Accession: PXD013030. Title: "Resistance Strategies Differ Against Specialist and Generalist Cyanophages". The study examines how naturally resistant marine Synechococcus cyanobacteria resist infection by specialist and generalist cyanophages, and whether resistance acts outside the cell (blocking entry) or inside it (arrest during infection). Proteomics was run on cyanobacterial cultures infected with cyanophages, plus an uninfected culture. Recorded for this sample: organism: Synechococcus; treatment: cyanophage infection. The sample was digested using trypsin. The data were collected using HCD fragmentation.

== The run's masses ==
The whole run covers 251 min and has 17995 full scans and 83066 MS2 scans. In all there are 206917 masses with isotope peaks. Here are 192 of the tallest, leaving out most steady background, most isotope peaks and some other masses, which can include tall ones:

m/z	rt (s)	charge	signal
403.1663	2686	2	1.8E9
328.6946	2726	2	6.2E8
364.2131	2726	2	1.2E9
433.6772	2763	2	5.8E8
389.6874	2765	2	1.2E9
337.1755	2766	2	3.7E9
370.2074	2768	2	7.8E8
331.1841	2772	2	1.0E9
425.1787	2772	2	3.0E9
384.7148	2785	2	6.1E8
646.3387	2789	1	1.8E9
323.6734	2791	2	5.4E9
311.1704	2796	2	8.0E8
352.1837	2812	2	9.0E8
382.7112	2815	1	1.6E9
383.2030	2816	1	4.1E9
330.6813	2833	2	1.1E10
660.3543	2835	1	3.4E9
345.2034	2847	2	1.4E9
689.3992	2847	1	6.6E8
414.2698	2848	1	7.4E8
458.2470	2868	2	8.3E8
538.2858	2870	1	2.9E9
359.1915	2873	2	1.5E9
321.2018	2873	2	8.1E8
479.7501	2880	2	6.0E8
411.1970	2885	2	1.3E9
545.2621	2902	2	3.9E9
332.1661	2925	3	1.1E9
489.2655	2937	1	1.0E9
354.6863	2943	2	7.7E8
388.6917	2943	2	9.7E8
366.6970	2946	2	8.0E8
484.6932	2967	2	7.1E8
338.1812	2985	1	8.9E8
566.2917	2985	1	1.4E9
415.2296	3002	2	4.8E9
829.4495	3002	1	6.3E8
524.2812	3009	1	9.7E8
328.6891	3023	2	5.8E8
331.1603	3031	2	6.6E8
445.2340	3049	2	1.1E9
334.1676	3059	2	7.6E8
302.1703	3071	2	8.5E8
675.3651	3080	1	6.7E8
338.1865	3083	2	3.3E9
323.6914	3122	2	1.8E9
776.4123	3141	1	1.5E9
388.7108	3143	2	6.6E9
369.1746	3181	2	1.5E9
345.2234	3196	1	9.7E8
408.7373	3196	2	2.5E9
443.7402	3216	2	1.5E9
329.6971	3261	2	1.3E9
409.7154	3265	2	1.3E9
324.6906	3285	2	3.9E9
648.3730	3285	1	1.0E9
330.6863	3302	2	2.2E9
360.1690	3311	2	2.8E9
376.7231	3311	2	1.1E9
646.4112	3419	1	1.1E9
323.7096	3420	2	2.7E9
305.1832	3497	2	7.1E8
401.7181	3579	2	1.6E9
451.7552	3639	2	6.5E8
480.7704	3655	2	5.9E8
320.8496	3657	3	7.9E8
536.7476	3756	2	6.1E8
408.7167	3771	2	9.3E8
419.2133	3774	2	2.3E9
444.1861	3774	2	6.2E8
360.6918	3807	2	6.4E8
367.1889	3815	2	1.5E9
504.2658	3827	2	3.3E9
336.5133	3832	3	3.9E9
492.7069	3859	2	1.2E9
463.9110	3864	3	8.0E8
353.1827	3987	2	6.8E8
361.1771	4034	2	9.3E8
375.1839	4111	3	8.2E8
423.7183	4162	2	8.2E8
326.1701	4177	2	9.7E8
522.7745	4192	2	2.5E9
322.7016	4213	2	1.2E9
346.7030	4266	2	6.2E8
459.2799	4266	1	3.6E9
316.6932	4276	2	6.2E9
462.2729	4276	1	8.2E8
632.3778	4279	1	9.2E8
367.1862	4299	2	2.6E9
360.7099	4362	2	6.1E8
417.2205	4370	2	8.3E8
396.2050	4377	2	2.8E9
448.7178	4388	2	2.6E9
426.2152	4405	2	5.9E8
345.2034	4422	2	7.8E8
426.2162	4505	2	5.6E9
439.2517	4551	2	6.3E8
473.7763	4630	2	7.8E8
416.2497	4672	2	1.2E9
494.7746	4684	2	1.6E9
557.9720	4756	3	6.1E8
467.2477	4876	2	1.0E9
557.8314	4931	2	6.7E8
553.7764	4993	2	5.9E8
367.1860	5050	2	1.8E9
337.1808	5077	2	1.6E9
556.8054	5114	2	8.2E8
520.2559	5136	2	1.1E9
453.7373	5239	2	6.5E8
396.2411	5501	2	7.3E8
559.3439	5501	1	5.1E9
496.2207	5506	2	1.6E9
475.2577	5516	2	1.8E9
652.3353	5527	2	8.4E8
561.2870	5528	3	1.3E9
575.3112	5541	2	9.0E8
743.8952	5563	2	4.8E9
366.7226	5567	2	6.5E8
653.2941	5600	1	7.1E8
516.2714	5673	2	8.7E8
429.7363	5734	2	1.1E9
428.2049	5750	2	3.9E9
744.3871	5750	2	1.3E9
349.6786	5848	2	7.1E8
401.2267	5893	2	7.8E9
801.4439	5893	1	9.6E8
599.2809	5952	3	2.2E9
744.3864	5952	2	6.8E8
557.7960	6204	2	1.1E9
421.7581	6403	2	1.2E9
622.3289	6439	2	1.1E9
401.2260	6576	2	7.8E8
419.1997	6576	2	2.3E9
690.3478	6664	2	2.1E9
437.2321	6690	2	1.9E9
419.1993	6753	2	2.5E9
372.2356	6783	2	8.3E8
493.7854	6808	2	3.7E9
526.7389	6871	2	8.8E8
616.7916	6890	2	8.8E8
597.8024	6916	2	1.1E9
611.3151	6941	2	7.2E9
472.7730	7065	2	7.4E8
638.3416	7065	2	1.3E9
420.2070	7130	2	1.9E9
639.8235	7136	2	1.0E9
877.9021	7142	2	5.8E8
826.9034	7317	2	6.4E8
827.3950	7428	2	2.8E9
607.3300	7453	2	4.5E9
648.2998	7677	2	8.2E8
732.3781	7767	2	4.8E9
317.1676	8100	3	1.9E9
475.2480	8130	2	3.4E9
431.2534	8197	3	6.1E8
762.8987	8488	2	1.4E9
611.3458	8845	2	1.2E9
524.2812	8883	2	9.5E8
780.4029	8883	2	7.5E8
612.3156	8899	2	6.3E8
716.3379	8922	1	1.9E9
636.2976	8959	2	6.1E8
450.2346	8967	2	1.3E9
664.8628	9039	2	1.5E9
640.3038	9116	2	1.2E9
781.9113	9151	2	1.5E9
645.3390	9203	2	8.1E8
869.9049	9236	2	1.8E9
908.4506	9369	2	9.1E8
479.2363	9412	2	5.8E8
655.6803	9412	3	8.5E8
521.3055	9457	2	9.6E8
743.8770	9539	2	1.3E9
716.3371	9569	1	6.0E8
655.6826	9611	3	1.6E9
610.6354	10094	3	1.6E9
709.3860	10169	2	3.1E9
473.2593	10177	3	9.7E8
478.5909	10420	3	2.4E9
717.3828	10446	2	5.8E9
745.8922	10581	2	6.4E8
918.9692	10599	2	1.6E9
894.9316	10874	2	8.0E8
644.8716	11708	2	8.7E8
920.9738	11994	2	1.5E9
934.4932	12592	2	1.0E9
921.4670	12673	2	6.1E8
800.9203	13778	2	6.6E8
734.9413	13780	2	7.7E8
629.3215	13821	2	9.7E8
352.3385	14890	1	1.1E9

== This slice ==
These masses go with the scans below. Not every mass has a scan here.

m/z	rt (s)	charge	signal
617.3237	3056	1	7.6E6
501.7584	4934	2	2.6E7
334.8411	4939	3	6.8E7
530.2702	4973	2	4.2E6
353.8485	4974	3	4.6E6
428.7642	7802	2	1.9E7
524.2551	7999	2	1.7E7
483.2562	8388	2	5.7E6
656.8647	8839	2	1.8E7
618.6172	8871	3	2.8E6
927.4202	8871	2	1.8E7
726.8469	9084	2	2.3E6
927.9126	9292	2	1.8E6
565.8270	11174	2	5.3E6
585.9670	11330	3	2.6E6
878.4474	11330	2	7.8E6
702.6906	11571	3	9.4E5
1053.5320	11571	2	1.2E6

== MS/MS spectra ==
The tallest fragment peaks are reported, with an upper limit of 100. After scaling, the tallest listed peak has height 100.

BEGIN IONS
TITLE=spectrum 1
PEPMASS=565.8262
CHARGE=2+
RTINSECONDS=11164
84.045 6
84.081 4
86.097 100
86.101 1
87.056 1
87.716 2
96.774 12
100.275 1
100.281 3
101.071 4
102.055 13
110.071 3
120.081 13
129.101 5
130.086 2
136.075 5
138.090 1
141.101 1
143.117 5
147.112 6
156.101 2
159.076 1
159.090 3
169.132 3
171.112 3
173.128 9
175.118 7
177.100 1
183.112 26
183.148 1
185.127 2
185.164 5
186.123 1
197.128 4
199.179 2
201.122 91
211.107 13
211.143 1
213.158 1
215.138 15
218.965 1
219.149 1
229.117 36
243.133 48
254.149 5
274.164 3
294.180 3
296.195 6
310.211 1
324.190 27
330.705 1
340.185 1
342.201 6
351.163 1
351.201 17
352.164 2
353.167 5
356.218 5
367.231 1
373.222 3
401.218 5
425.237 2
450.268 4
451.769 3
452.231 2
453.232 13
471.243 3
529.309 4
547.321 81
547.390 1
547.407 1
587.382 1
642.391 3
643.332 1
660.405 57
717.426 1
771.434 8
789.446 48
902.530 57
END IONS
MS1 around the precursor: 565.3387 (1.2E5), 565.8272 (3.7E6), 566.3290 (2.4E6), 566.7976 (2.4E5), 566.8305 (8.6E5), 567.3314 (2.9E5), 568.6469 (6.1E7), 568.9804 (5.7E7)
Interpreted peaks:
147.112: y1 +K
294.180: y2 +F
351.201: y3 +G
450.268: y4 +V
547.321: y5 +P
274.164: y5++
660.405: y6 +L
330.705: y6++
789.446: y7 +E
902.530: y8 +L
451.769: y8++
229.117: b2 +EV
342.201: b3 +L
471.243: b4 +E
129.101: y1-H2O
130.086: y1-NH3
771.434: y7-H2O
211.107: b2-H2O
324.190: b3-H2O
453.232: b4-H2O
102.055: a1
201.122: a2
169.132: int(PV-CO)
183.148: int(LP-CO)
185.164: int(VL-CO)
197.128: int(PV)
211.143: int(LP)
213.158: int(VL)
215.138: int(LE-CO)
243.133: int(LE)
254.149: int(PVG)
310.211: int(LPV)
340.185: int(ELP)
356.218: int(LEL)
367.231: int(LPVG)
401.218: int(PVGF)
84.045: Imm-E-H2O
84.081: Imm-K-NH3
86.097: Imm-L/I
120.081: Imm-F
Suggested sequence: EVLELPVGFK
ID confidence: very high, 99%

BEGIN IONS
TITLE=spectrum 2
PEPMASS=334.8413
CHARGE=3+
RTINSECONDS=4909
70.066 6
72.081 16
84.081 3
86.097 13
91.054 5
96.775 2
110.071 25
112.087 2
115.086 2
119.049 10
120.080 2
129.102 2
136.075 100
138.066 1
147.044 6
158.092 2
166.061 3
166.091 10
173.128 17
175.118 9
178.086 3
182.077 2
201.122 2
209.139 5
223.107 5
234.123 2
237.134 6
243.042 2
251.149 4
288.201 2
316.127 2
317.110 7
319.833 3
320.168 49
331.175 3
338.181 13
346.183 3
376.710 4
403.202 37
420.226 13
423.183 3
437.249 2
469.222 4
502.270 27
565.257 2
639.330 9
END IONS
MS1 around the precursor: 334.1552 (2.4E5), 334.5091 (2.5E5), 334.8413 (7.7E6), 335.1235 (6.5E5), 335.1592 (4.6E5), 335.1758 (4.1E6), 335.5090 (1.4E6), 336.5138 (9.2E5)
Interpreted peaks:
175.118: y1 +R
346.183: y3 +GN
403.202: y4 +G
502.270: y5 +V
639.330: y6 +H
320.168: y6++
376.710: y7++ +I
420.226: y8++ +S
158.092: y1-NH3
223.107: a2
173.128: int(SI-CO)
201.122: int(SI)
209.139: int(HV-CO)
237.134: int(HV)
251.149: int(IH)
338.181: int(SIH)
437.249: int(SIHV)
72.081: Imm-V
86.097: Imm-L/I
110.071: Imm-H
112.087: Imm-R-NH3
136.075: Imm-Y
Suggested sequence: YSIHVGGNR
ID confidence: very high, 99%

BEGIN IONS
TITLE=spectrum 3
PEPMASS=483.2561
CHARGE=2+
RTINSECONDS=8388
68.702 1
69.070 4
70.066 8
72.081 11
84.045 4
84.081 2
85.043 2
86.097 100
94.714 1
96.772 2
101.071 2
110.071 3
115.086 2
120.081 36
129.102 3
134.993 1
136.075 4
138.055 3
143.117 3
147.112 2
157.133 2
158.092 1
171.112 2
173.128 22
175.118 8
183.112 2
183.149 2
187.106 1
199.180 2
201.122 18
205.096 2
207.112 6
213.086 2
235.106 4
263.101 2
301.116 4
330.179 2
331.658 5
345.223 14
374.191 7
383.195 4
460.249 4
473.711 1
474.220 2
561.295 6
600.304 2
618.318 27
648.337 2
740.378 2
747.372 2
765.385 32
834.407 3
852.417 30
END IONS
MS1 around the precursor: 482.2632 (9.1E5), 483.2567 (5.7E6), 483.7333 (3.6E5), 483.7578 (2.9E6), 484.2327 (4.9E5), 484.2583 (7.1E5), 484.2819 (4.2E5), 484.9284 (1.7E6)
Interpreted peaks:
175.118: y1 +R
345.223: y3 +GL
460.249: y4 +D
561.295: y5 +T
618.318: y6 +G
765.385: y7 +F
383.195: y7++
852.417: y8 +S
201.122: b2 +IS
158.092: y1-NH3
600.304: y6-H2O
747.372: y7-H2O
374.191: y7-H2O++
834.407: y8-H2O
183.112: b2-H2O
330.179: b3-H2O
173.128: a2
143.117: int(GL-CO)
171.112: int(GL)
205.096: int(FG)
207.112: int(SF-CO)
235.106: int(SF)
86.097: Imm-L/I
120.081: Imm-F
Suggested sequence: ISFGTDGLR
ID confidence: very high, 99%

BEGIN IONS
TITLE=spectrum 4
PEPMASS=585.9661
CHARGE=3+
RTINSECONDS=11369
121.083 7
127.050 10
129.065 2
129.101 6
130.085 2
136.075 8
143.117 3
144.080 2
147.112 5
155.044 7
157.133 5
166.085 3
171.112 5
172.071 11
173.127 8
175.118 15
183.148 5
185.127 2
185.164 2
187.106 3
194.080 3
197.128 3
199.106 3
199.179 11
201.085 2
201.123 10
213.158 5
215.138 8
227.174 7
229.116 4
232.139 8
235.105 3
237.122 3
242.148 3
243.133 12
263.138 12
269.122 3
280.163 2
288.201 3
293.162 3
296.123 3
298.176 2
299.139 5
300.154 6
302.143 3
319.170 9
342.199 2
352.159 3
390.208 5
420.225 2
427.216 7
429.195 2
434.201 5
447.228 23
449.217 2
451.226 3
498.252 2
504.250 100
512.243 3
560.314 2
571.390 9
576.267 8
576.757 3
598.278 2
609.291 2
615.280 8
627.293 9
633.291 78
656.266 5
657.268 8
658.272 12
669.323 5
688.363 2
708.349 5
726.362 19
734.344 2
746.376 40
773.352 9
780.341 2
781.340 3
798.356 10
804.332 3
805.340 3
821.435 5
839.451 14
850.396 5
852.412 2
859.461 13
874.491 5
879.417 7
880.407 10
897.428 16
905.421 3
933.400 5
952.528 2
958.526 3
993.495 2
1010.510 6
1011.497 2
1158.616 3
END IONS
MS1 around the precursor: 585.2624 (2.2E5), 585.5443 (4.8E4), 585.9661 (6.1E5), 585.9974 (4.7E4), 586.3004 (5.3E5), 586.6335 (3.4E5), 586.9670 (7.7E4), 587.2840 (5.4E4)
Interpreted peaks:
175.118: y1 +R
232.139: y2 +G
319.170: y3 +S
390.208: y4 +A
447.228: y5 +G
504.250: y6 +G
633.291: y7 +E
746.376: y8 +L
859.461: y9 +L
958.526: y10 +V
172.071: b2 +GN
269.122: b3 +P
598.278: b6 +TVE
669.323: b7 +A
798.356: b8 +E
897.428: b9 +V
1010.510: b10 +L
302.143: y3-NH3
615.280: y7-H2O
155.044: b2-NH3
352.159: b4-H2O
451.226: b5-H2O
780.341: b8-H2O
879.417: b9-H2O
880.407: b9-NH3
129.065: int(GA)
171.112: int(PT-CO)
173.127: int(TV-CO)
185.164: int(VL-CO)
199.106: int(PT)
199.179: int(LL-CO)
201.085: int(EA)
201.123: int(TV)
213.158: int(VL)
215.138: int(LE-CO)
227.174: int(LL)
229.116: int(VE)
243.133: int(LE)
280.163: int(PTV-H2O)
298.176: int(PTV)
300.154: int(VEA)
342.199: int(EVL)
427.216: int(PTVE)
429.195: int(VEAE)
498.252: int(PTVEA)
627.293: int(PTVEAE)
Suggested sequence: GNPTVEAEVLLEGGASGR
ID confidence: very high, 99%

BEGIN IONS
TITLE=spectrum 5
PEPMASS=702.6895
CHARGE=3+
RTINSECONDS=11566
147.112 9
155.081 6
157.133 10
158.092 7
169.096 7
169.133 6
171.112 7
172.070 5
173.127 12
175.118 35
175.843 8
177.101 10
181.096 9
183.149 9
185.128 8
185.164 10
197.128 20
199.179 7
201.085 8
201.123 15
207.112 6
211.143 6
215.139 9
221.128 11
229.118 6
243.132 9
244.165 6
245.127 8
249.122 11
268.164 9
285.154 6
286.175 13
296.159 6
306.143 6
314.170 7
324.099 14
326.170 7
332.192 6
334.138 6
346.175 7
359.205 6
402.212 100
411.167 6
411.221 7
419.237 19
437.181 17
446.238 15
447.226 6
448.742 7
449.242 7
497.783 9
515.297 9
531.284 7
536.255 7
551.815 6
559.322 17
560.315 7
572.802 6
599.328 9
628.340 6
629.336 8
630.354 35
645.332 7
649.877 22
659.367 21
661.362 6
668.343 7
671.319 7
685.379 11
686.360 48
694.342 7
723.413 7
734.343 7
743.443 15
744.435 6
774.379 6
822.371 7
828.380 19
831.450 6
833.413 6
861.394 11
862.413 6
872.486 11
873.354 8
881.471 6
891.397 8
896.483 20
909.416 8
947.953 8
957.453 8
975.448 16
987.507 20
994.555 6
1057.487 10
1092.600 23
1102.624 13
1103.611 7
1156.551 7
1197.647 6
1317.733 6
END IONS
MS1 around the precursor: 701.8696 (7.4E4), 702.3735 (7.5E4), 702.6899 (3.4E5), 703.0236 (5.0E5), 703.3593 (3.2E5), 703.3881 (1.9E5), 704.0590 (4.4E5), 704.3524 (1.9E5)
Interpreted peaks:
147.112: y1 +K
332.192: y3 +GQ
446.238: y4 +N
559.322: y5 +I
630.354: y6 +A
743.443: y7 +L
872.486: y8 +E
987.507: y9 +D
1197.647: y11 +PL
599.328: y11++
324.099: b2 +YC[Carbamidomethyl]
437.181: b3 +L
536.255: b4 +V
909.416: b9
891.397: b9-H2O
Suggested sequence: YC[Carbamidomethyl]LVTGGTGPLDELAINGQK
ID confidence: very high, 99%

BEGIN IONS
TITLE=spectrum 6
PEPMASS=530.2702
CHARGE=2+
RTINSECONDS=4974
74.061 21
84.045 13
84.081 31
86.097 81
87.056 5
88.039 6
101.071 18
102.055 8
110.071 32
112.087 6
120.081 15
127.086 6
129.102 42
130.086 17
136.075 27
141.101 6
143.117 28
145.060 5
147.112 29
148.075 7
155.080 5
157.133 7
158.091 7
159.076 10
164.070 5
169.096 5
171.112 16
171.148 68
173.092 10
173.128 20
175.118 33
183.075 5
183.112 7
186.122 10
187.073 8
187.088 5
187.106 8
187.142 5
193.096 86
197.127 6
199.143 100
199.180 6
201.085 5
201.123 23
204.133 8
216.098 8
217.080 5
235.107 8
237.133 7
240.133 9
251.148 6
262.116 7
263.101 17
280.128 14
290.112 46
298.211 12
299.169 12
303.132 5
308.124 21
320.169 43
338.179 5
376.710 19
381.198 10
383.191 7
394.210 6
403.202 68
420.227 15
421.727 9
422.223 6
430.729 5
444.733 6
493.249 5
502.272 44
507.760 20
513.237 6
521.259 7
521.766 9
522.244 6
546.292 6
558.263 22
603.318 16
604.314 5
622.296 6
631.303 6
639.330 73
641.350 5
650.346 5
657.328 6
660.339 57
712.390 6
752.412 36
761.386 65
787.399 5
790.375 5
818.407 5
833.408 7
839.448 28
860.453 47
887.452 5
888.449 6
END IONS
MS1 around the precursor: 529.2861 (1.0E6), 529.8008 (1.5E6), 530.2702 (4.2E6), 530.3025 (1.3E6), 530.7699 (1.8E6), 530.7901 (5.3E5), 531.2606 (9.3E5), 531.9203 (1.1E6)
Compared with scan 2, the neutral mass is about 57.02 Da heavier. The peaks in common include that scan's y1, y4, y5, y6, y6++, y7++ and y8++.
Interpreted peaks:
175.118: y1 +R
403.202: y4 +GGN
502.272: y5 +V
639.330: y6 +H
320.169: y6++
752.412: y7 +I
376.710: y7++
839.448: y8 +S
420.227: y8++
308.124: b2 +[Carbamidomethyl]-YS
558.263: b4 +IH
657.328: b5 +V
158.091: y1-NH3
622.296: y6-NH3
290.112: b2-H2O
193.096: a1
280.128: a2
521.259: parent-H2O++
173.128: int(SI-CO)
183.112: int(SI-H2O)
201.123: int(SI)
237.133: int(HV)
251.148: int(IH)
338.179: int(SIH)
86.097: Imm-L/I
87.056: Imm-N
110.071: Imm-H
112.087: Imm-R-NH3
136.075: Imm-Y
521.766: parent-H2O++ iso1
Suggested sequence: [Carbamidomethyl]-YSIHVGGNR
ID confidence: high, 90%

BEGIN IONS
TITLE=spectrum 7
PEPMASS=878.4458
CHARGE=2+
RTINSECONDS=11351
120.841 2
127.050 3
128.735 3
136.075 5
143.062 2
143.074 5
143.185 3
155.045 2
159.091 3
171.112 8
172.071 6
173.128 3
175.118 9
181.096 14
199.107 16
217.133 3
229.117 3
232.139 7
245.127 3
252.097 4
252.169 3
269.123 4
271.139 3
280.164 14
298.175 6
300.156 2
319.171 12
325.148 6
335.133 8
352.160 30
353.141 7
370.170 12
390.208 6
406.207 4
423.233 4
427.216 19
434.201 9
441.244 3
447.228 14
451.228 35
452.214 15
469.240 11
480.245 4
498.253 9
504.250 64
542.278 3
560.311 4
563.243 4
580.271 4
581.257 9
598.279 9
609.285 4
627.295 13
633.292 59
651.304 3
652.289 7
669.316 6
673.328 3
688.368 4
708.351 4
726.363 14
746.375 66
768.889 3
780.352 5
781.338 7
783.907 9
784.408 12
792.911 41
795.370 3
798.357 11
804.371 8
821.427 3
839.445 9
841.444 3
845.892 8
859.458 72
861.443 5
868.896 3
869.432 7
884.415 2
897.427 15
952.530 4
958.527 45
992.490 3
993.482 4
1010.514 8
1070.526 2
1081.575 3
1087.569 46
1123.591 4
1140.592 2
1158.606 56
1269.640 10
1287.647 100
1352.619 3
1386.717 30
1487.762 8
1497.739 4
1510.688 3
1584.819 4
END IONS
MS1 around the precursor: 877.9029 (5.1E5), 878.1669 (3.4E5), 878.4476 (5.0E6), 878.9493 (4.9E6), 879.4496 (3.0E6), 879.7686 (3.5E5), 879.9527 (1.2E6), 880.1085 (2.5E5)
The same neutral mass as scan 4, in a different charge state and at about the same time. Shared peaks include that scan's y3, y4, y5, y6, y7, y8, y9 and y10.
Interpreted peaks:
175.118: y1 +R
232.139: y2 +G
319.171: y3 +S
390.208: y4 +A
447.228: y5 +G
504.250: y6 +G
633.292: y7 +E
746.375: y8 +L
859.458: y9 +L
958.527: y10 +V
1087.569: y11 +E
1158.606: y12 +A
1287.647: y13 +E
1386.717: y14 +V
1487.762: y15 +T
1584.819: y16 +P
792.911: y16++
172.071: b2 +GN
269.123: b3 +P
370.170: b4 +T
469.240: b5 +V
598.279: b6 +E
669.316: b7 +A
798.357: b8 +E
897.427: b9 +V
1010.514: b10 +L
1123.591: b11 +L
841.444: y9-H2O
1140.592: y12-H2O
1269.640: y13-H2O
783.907: y16-H2O++
155.045: b2-NH3
252.097: b3-NH3
352.160: b4-H2O
353.141: b4-NH3
451.228: b5-H2O
452.214: b5-NH3
580.271: b6-H2O
581.257: b6-NH3
651.304: b7-H2O
652.289: b7-NH3
780.352: b8-H2O
781.338: b8-NH3
992.490: b10-H2O
993.482: b10-NH3
441.244: a5
869.432: parent-H2O++
171.112: int(PT-CO)
181.096: int(PT-H2O)
199.107: int(PT)
229.117: int(VE)
280.164: int(PTV-H2O)
298.175: int(PTV)
300.156: int(VEA)
427.216: int(PTVE)
498.253: int(PTVEA)
627.295: int(PTVEAE)
784.408: y16-H2O++ iso1
Suggested sequence: GNPTVEAEVLLEGGASGR
ID confidence: very high, 99%

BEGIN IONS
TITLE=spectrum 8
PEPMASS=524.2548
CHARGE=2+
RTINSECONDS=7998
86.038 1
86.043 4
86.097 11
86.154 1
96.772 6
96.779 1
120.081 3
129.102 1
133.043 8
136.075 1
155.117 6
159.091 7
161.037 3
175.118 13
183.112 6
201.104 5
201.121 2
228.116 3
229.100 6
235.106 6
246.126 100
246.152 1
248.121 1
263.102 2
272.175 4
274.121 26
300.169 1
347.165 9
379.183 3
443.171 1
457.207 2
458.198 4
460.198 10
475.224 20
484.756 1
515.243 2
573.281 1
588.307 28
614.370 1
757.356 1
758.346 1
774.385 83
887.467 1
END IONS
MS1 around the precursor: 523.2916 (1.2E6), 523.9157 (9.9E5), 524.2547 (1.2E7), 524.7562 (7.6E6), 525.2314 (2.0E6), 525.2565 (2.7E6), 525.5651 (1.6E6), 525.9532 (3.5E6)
Interpreted peaks: -
Suggested sequence: no confident match

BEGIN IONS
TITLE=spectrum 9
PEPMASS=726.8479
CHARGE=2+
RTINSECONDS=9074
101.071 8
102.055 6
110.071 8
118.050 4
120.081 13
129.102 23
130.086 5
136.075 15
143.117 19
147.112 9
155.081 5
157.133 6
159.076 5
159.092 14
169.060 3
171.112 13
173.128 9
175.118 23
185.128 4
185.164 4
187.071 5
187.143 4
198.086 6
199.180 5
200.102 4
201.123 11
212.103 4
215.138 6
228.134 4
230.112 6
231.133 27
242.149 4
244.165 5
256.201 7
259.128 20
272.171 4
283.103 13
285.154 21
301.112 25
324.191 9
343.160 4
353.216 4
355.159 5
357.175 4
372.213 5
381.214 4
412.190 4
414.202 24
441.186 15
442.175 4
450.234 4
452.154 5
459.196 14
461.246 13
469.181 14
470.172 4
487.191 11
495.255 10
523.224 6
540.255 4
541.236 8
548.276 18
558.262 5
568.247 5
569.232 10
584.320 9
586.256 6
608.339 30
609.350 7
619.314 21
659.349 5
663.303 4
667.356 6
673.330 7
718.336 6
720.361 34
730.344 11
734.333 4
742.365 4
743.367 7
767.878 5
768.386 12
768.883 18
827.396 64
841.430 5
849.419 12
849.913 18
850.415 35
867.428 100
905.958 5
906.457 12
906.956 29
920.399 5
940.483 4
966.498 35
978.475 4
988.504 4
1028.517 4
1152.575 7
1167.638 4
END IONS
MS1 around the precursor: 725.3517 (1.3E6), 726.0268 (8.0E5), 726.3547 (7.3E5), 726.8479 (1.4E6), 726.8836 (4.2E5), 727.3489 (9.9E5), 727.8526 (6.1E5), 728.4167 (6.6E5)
Interpreted peaks:
175.118: y1 +R
461.246: y5
548.276: y6 +S
619.314: y7 +A
720.361: y8 +T
867.428: y9 +F
966.498: y10 +V
1152.575: y11 +W
187.071: b2 +EG
301.112: b3 +N
487.191: b4 +W
586.256: b5 +V
849.419: y9-H2O
169.060: b2-H2O
283.103: b3-H2O
469.181: b4-H2O
568.247: b5-H2O
569.232: b5-NH3
102.055: a1
159.076: a2
459.196: a4
558.262: a5
718.336: parent-NH3++
212.103: int(SAA-H2O)
230.112: int(SAA)
120.081: Imm-F
159.092: Imm-W
Suggested sequence: EGNWVFTASGSAAR
ID confidence: very high, 99%

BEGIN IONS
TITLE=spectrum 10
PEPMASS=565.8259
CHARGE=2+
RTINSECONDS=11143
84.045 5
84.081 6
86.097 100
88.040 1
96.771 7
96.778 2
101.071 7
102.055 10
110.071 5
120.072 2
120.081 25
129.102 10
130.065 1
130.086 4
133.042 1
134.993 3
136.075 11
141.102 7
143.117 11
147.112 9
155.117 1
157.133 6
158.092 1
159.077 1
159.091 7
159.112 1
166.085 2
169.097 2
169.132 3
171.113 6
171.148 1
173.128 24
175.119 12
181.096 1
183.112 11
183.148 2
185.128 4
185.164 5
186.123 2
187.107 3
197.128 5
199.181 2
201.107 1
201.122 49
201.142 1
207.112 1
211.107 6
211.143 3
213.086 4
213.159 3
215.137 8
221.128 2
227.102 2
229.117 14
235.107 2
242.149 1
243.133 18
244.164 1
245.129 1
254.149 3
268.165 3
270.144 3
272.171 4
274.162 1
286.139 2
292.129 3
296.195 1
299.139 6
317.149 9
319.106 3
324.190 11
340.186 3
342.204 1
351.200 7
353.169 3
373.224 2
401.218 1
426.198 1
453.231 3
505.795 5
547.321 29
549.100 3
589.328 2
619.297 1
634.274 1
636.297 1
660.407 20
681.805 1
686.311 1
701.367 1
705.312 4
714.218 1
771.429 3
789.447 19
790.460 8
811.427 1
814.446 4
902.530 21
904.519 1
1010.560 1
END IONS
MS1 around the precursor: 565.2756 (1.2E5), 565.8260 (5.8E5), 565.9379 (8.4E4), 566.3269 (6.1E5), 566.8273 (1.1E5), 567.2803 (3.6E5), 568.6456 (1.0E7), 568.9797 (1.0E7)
Same precursor as scan 1 and at about the same time. Recurring here: that scan's b3, y1, y3, y5, y5++, y6, y7 and y8.
Interpreted peaks:
147.112: y1 +K
351.200: y3 +GF
547.321: y5 +PV
274.162: y5++
660.407: y6 +L
789.447: y7 +E
902.530: y8 +L
229.117: b2 +EV
342.204: b3 +L
129.102: y1-H2O
130.086: y1-NH3
771.429: y7-H2O
211.107: b2-H2O
324.190: b3-H2O
453.231: b4-H2O
102.055: a1
201.122: a2
169.132: int(PV-CO)
183.148: int(LP-CO)
185.164: int(VL-CO)
197.128: int(PV)
211.143: int(LP)
213.159: int(VL)
215.137: int(LE-CO)
243.133: int(LE)
254.149: int(PVG)
340.186: int(ELP)
401.218: int(PVGF)
84.045: Imm-E-H2O
84.081: Imm-K-NH3
86.097: Imm-L/I
120.081: Imm-F
Suggested sequence: EVLELPVGFK
ID confidence: very high, 99%

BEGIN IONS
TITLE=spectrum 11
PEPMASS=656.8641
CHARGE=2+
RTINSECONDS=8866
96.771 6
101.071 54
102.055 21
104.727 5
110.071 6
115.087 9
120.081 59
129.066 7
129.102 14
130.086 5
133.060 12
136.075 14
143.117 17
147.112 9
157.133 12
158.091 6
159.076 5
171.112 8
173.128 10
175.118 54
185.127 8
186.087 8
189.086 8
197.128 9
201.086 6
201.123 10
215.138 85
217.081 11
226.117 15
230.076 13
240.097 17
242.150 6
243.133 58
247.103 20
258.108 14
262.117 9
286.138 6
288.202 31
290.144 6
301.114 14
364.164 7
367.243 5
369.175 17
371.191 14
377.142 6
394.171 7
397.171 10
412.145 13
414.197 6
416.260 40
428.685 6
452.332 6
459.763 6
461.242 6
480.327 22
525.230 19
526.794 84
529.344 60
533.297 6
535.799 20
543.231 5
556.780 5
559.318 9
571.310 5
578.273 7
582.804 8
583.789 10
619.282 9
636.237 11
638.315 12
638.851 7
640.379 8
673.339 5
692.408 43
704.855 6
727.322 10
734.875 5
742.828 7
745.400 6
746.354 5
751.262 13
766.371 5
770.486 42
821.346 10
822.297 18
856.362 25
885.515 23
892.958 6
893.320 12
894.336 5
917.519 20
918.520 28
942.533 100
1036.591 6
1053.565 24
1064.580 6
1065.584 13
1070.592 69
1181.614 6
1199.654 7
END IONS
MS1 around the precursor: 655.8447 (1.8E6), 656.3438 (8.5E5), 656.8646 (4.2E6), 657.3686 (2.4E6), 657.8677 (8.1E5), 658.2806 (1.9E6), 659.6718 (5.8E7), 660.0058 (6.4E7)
Interpreted peaks:
175.118: y1 +R
288.202: y2 +I
416.260: y3 +Q
529.344: y4 +L
770.486: y6 +LQ
885.515: y7 +D
942.533: y8 +G
1070.592: y9 +Q
535.799: y9++
243.133: b2 +LE
371.191: b3 +Q
158.091: y1-NH3
640.379: y5-NH3
1053.565: y9-NH3
526.794: y9-H2O++
1181.614: y10-H2O
525.230: b5-H2O
638.315: b6-H2O
766.371: b7-H2O
215.138: a2
186.087: int(QG)
240.097: int(EQ-H2O)
242.150: int(LQ)
258.108: int(EQ)
286.138: int(GDL)
301.114: int(QGD)
414.197: int(QGDL)
101.071: Imm-Q
102.055: Imm-E
Suggested sequence: LEQGDLQLQIR
ID confidence: very high, 99%

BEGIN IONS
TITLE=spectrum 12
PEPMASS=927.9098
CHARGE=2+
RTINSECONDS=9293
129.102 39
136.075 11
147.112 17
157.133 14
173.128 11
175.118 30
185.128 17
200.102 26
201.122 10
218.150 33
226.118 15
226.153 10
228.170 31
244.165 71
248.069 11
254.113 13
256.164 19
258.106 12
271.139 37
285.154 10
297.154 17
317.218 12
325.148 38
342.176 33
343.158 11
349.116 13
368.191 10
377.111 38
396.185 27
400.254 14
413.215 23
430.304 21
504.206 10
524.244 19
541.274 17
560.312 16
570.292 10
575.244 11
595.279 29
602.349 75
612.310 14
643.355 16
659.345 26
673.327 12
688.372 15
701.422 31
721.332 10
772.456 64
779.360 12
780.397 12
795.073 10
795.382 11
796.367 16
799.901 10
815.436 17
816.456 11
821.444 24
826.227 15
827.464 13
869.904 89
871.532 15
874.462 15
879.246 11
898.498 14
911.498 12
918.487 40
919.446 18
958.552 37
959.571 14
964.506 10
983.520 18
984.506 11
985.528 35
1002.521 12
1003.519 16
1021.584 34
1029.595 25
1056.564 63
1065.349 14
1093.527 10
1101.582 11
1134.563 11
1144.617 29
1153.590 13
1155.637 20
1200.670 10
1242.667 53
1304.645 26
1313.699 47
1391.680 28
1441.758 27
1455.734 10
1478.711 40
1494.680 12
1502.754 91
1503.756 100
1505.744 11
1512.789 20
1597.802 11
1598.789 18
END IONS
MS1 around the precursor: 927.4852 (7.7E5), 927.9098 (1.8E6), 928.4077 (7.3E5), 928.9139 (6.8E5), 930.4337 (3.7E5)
Interpreted peaks:
147.112: y1 +K
218.150: y2 +A
317.218: y3 +V
430.304: y4 +L
602.349: y6 +GD
701.422: y7 +V
772.456: y8 +A
871.532: y9 +V
958.552: y10 +S
1029.595: y11 +A
1144.617: y12 +D
1304.645: y13 +C[Carbamidomethyl]
1391.680: y14 +S
1478.711: y15 +S
377.111: b3 +TN[Deamidated]C[Carbamidomethyl]
826.227: b7
129.102: y1-H2O
201.122: y2-NH3
1065.349: b10-H2O
349.116: a3
343.158: int(AVGD)
Suggested sequence: TN[Deamidated]C[Carbamidomethyl]SSC[Carbamidomethyl]DASVAVGDLVAK
ID confidence: very high, 98%

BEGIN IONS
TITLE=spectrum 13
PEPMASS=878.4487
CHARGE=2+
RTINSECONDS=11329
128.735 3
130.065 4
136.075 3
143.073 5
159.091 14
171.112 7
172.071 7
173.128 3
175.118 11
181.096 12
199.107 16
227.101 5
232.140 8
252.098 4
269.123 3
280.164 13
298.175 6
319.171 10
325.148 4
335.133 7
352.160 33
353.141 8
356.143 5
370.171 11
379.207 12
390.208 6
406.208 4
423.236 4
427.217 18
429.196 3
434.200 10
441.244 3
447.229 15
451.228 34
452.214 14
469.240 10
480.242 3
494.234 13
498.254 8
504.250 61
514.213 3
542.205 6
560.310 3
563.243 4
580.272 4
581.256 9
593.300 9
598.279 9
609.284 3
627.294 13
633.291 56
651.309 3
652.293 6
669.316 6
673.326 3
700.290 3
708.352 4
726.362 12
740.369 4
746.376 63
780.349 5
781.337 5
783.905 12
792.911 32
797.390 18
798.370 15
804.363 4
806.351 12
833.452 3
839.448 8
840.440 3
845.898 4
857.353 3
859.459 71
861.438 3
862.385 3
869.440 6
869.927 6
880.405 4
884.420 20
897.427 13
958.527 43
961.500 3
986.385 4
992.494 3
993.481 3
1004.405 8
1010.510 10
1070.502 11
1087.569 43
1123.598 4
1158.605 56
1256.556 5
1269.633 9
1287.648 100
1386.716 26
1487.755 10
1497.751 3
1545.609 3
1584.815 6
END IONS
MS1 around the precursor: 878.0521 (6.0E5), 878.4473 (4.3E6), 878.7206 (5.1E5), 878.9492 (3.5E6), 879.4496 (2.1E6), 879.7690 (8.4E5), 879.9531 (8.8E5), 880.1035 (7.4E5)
The same precursor as scan 7 and at about the same time. The peaks in common include that scan's y10, y11, y12, y13, y14, y15, y16 and y16++.
Interpreted peaks:
175.118: y1 +R
232.140: y2 +G
319.171: y3 +S
390.208: y4 +A
447.229: y5 +G
504.250: y6 +G
633.291: y7 +E
746.376: y8 +L
859.459: y9 +L
958.527: y10 +V
1087.569: y11 +E
1158.605: y12 +A
1287.648: y13 +E
1386.716: y14 +V
1487.755: y15 +T
1584.815: y16 +P
792.911: y16++
172.071: b2 +GN
269.123: b3 +P
370.171: b4 +T
469.240: b5 +V
598.279: b6 +E
669.316: b7 +A
897.427: b9 +EV
1010.510: b10 +L
1123.598: b11 +L
1269.633: y13-H2O
783.905: y16-H2O++
252.098: b3-NH3
352.160: b4-H2O
353.141: b4-NH3
451.228: b5-H2O
452.214: b5-NH3
580.272: b6-H2O
581.256: b6-NH3
651.309: b7-H2O
652.293: b7-NH3
780.349: b8-H2O
781.337: b8-NH3
880.405: b9-NH3
992.494: b10-H2O
993.481: b10-NH3
441.244: a5
869.440: parent-H2O++
869.927: parent-NH3++
171.112: int(PT-CO)
181.096: int(PT-H2O)
199.107: int(PT)
280.164: int(PTV-H2O)
298.175: int(PTV)
427.217: int(PTVE)
429.196: int(VEAE)
498.254: int(PTVEA)
627.294: int(PTVEAE)
Suggested sequence: GNPTVEAEVLLEGGASGR
ID confidence: very high, 99%

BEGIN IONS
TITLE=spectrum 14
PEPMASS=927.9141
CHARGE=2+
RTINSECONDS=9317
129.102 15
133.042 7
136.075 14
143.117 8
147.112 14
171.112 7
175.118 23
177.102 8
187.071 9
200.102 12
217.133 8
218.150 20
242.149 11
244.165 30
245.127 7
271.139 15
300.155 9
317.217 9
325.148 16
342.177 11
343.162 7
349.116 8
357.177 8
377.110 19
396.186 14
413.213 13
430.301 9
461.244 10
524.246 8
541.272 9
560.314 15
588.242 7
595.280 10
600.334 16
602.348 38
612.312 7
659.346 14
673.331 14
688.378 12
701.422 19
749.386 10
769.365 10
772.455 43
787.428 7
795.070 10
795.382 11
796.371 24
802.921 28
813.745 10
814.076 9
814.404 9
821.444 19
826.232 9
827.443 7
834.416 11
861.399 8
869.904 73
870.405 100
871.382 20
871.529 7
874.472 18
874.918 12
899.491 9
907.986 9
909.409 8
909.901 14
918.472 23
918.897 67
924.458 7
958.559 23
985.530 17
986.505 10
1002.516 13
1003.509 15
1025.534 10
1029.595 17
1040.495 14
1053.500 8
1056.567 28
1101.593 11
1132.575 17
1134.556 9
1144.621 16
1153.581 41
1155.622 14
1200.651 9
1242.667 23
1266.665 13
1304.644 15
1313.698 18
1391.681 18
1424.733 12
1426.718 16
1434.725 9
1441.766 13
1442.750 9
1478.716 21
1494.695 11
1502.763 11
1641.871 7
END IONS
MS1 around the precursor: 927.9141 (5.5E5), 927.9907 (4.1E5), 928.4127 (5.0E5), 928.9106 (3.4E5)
The same precursor as scan 12 and at about the same time. The peaks in common include scan 12's y8, y9, y10, y11, y12, y13, y14 and y15.
Interpreted peaks:
147.112: y1 +K
218.150: y2 +A
317.217: y3 +V
430.301: y4 +L
602.348: y6 +GD
701.422: y7 +V
772.455: y8 +A
871.529: y9 +V
958.559: y10 +S
1029.595: y11 +A
1144.621: y12 +D
1304.644: y13 +C[Carbamidomethyl]
1391.681: y14 +S
1478.716: y15 +S
377.110: b3 +TN[Deamidated]C[Carbamidomethyl]
826.232: b7
129.102: y1-H2O
349.116: a3
918.897: parent-H2O++
343.162: int(AVGD)
133.042: Imm-C(cam)
Suggested sequence: TN[Deamidated]C[Carbamidomethyl]SSC[Carbamidomethyl]DASVAVGDLVAK
ID confidence: very high, 98%

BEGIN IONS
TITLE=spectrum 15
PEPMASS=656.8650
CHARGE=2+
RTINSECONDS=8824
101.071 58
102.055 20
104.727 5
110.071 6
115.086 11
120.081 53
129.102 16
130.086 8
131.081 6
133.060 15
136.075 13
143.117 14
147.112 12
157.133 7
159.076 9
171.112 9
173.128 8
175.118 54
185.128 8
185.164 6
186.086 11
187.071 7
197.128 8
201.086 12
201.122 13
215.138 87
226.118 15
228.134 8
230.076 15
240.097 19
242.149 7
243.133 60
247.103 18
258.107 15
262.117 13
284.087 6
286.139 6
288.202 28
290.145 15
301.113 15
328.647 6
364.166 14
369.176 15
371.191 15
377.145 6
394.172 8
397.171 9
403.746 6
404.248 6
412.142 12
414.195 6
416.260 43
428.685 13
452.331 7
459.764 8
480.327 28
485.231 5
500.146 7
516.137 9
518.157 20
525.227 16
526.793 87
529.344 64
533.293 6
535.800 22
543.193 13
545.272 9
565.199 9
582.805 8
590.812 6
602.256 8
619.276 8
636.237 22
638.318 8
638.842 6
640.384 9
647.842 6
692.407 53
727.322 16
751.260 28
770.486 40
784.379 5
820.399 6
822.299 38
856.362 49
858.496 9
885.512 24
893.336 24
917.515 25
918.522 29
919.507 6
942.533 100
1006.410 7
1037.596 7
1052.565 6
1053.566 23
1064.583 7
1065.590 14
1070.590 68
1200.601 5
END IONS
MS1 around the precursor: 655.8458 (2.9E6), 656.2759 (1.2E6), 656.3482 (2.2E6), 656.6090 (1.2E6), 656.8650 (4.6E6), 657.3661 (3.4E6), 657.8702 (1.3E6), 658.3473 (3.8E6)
Same precursor as scan 11. The peaks in common include scan 11's y2, y3, y4, y6, y7, y8, y9 and y9++.
Interpreted peaks:
175.118: y1 +R
288.202: y2 +I
416.260: y3 +Q
529.344: y4 +L
770.486: y6 +LQ
885.512: y7 +D
942.533: y8 +G
1070.590: y9 +Q
535.800: y9++
243.133: b2 +LE
371.191: b3 +Q
784.379: b7
1053.566: y9-NH3
526.793: y9-H2O++
525.227: b5-H2O
638.318: b6-H2O
215.138: a2
186.086: int(QG)
240.097: int(EQ-H2O)
242.149: int(LQ)
258.107: int(EQ)
286.139: int(GDL)
301.113: int(QGD)
414.195: int(QGDL)
101.071: Imm-Q
102.055: Imm-E
Suggested sequence: LEQGDLQLQIR
ID confidence: very high, 99%

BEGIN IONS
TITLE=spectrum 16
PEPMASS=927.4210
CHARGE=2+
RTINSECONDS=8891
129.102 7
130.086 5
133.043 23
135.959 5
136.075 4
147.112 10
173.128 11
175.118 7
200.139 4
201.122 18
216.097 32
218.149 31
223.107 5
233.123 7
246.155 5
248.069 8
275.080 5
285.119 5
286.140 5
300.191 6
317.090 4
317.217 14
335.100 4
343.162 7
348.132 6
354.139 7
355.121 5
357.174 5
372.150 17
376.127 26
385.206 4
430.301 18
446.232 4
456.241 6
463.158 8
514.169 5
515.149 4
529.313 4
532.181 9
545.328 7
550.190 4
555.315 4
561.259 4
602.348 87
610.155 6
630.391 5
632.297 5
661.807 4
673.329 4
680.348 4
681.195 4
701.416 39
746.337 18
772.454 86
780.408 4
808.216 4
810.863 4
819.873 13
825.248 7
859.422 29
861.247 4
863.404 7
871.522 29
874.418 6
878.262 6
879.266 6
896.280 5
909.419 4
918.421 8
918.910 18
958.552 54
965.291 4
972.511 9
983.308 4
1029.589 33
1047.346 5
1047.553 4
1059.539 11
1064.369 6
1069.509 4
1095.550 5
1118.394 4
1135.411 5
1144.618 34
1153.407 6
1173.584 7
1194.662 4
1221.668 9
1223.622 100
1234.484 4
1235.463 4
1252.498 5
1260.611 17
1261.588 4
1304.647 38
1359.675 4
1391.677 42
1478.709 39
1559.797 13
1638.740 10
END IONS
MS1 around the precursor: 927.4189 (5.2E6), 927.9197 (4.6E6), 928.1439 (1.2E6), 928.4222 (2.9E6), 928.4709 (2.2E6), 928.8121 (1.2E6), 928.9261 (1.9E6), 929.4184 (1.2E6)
Relative to scan 12, this peptide measures about 0.98 Da lighter. Shared peaks include that scan's y8, y9, y10, y11, y12, y13, y14 and y15. Shifted by that mass: that scan's b3 to 376.127, b7 to 825.248.
Interpreted peaks:
147.112: y1 +K
218.149: y2 +A
317.217: y3 +V
430.301: y4 +L
545.328: y5 +D
602.348: y6 +G
701.416: y7 +V
772.454: y8 +A
871.522: y9 +V
958.552: y10 +S
1029.589: y11 +A
1144.618: y12 +D
1304.647: y13 +C[Carbamidomethyl]
1391.677: y14 +S
1478.709: y15 +S
1638.740: y16 +C[Carbamidomethyl]
819.873: y16++
216.097: b2 +TN
376.127: b3 +C[Carbamidomethyl]
463.158: b4 +S
550.190: b5 +S
825.248: b7 +C[Carbamidomethyl]D
896.280: b8 +A
983.308: b9 +S
1252.498: b12 +VAV
129.102: y1-H2O
130.086: y1-NH3
200.139: y2-H2O
201.122: y2-NH3
300.191: y3-NH3
810.863: y16-H2O++
532.181: b5-H2O
808.216: b7-NH3
879.266: b8-NH3
1064.369: b10-H2O
1135.411: b11-H2O
1234.484: b12-H2O
1235.463: b12-NH3
348.132: a3
918.421: parent-H2O++
918.910: parent-NH3++
248.069: int(C[Carbamidomethyl]S)
275.080: int(NC[Carbamidomethyl])
286.140: int(GDL)
317.090: int(C[Carbamidomethyl]SS-H2O)
335.100: int(C[Carbamidomethyl]SS)
343.162: int(AVGD)
385.206: int(VGDL)
133.043: Imm-C(cam)
Suggested sequence: TNC[Carbamidomethyl]SSC[Carbamidomethyl]DASVAVGDLVAK
ID confidence: very high, 99%

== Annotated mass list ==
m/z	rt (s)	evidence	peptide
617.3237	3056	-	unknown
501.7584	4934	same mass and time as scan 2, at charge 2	YSIHVGGNR
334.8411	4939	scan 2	YSIHVGGNR
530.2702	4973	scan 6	[Carbamidomethyl]-YSIHVGGNR
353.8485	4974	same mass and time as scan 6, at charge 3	[Carbamidomethyl]-YSIHVGGNR
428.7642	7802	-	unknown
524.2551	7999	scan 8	unknown
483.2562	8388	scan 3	ISFGTDGLR
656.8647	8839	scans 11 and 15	LEQGDLQLQIR
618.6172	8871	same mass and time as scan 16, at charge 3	TNC[Carbamidomethyl]SSC[Carbamidomethyl]DASVAVGDLVAK
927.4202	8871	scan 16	TNC[Carbamidomethyl]SSC[Carbamidomethyl]DASVAVGDLVAK
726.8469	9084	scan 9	EGNWVFTASGSAAR
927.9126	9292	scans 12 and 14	TN[Deamidated]C[Carbamidomethyl]SSC[Carbamidomethyl]DASVAVGDLVAK
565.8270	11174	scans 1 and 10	EVLELPVGFK
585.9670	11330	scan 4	GNPTVEAEVLLEGGASGR
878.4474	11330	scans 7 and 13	GNPTVEAEVLLEGGASGR
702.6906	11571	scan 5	YC[Carbamidomethyl]LVTGGTGPLDELAINGQK
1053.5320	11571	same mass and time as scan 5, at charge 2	YC[Carbamidomethyl]LVTGGTGPLDELAINGQK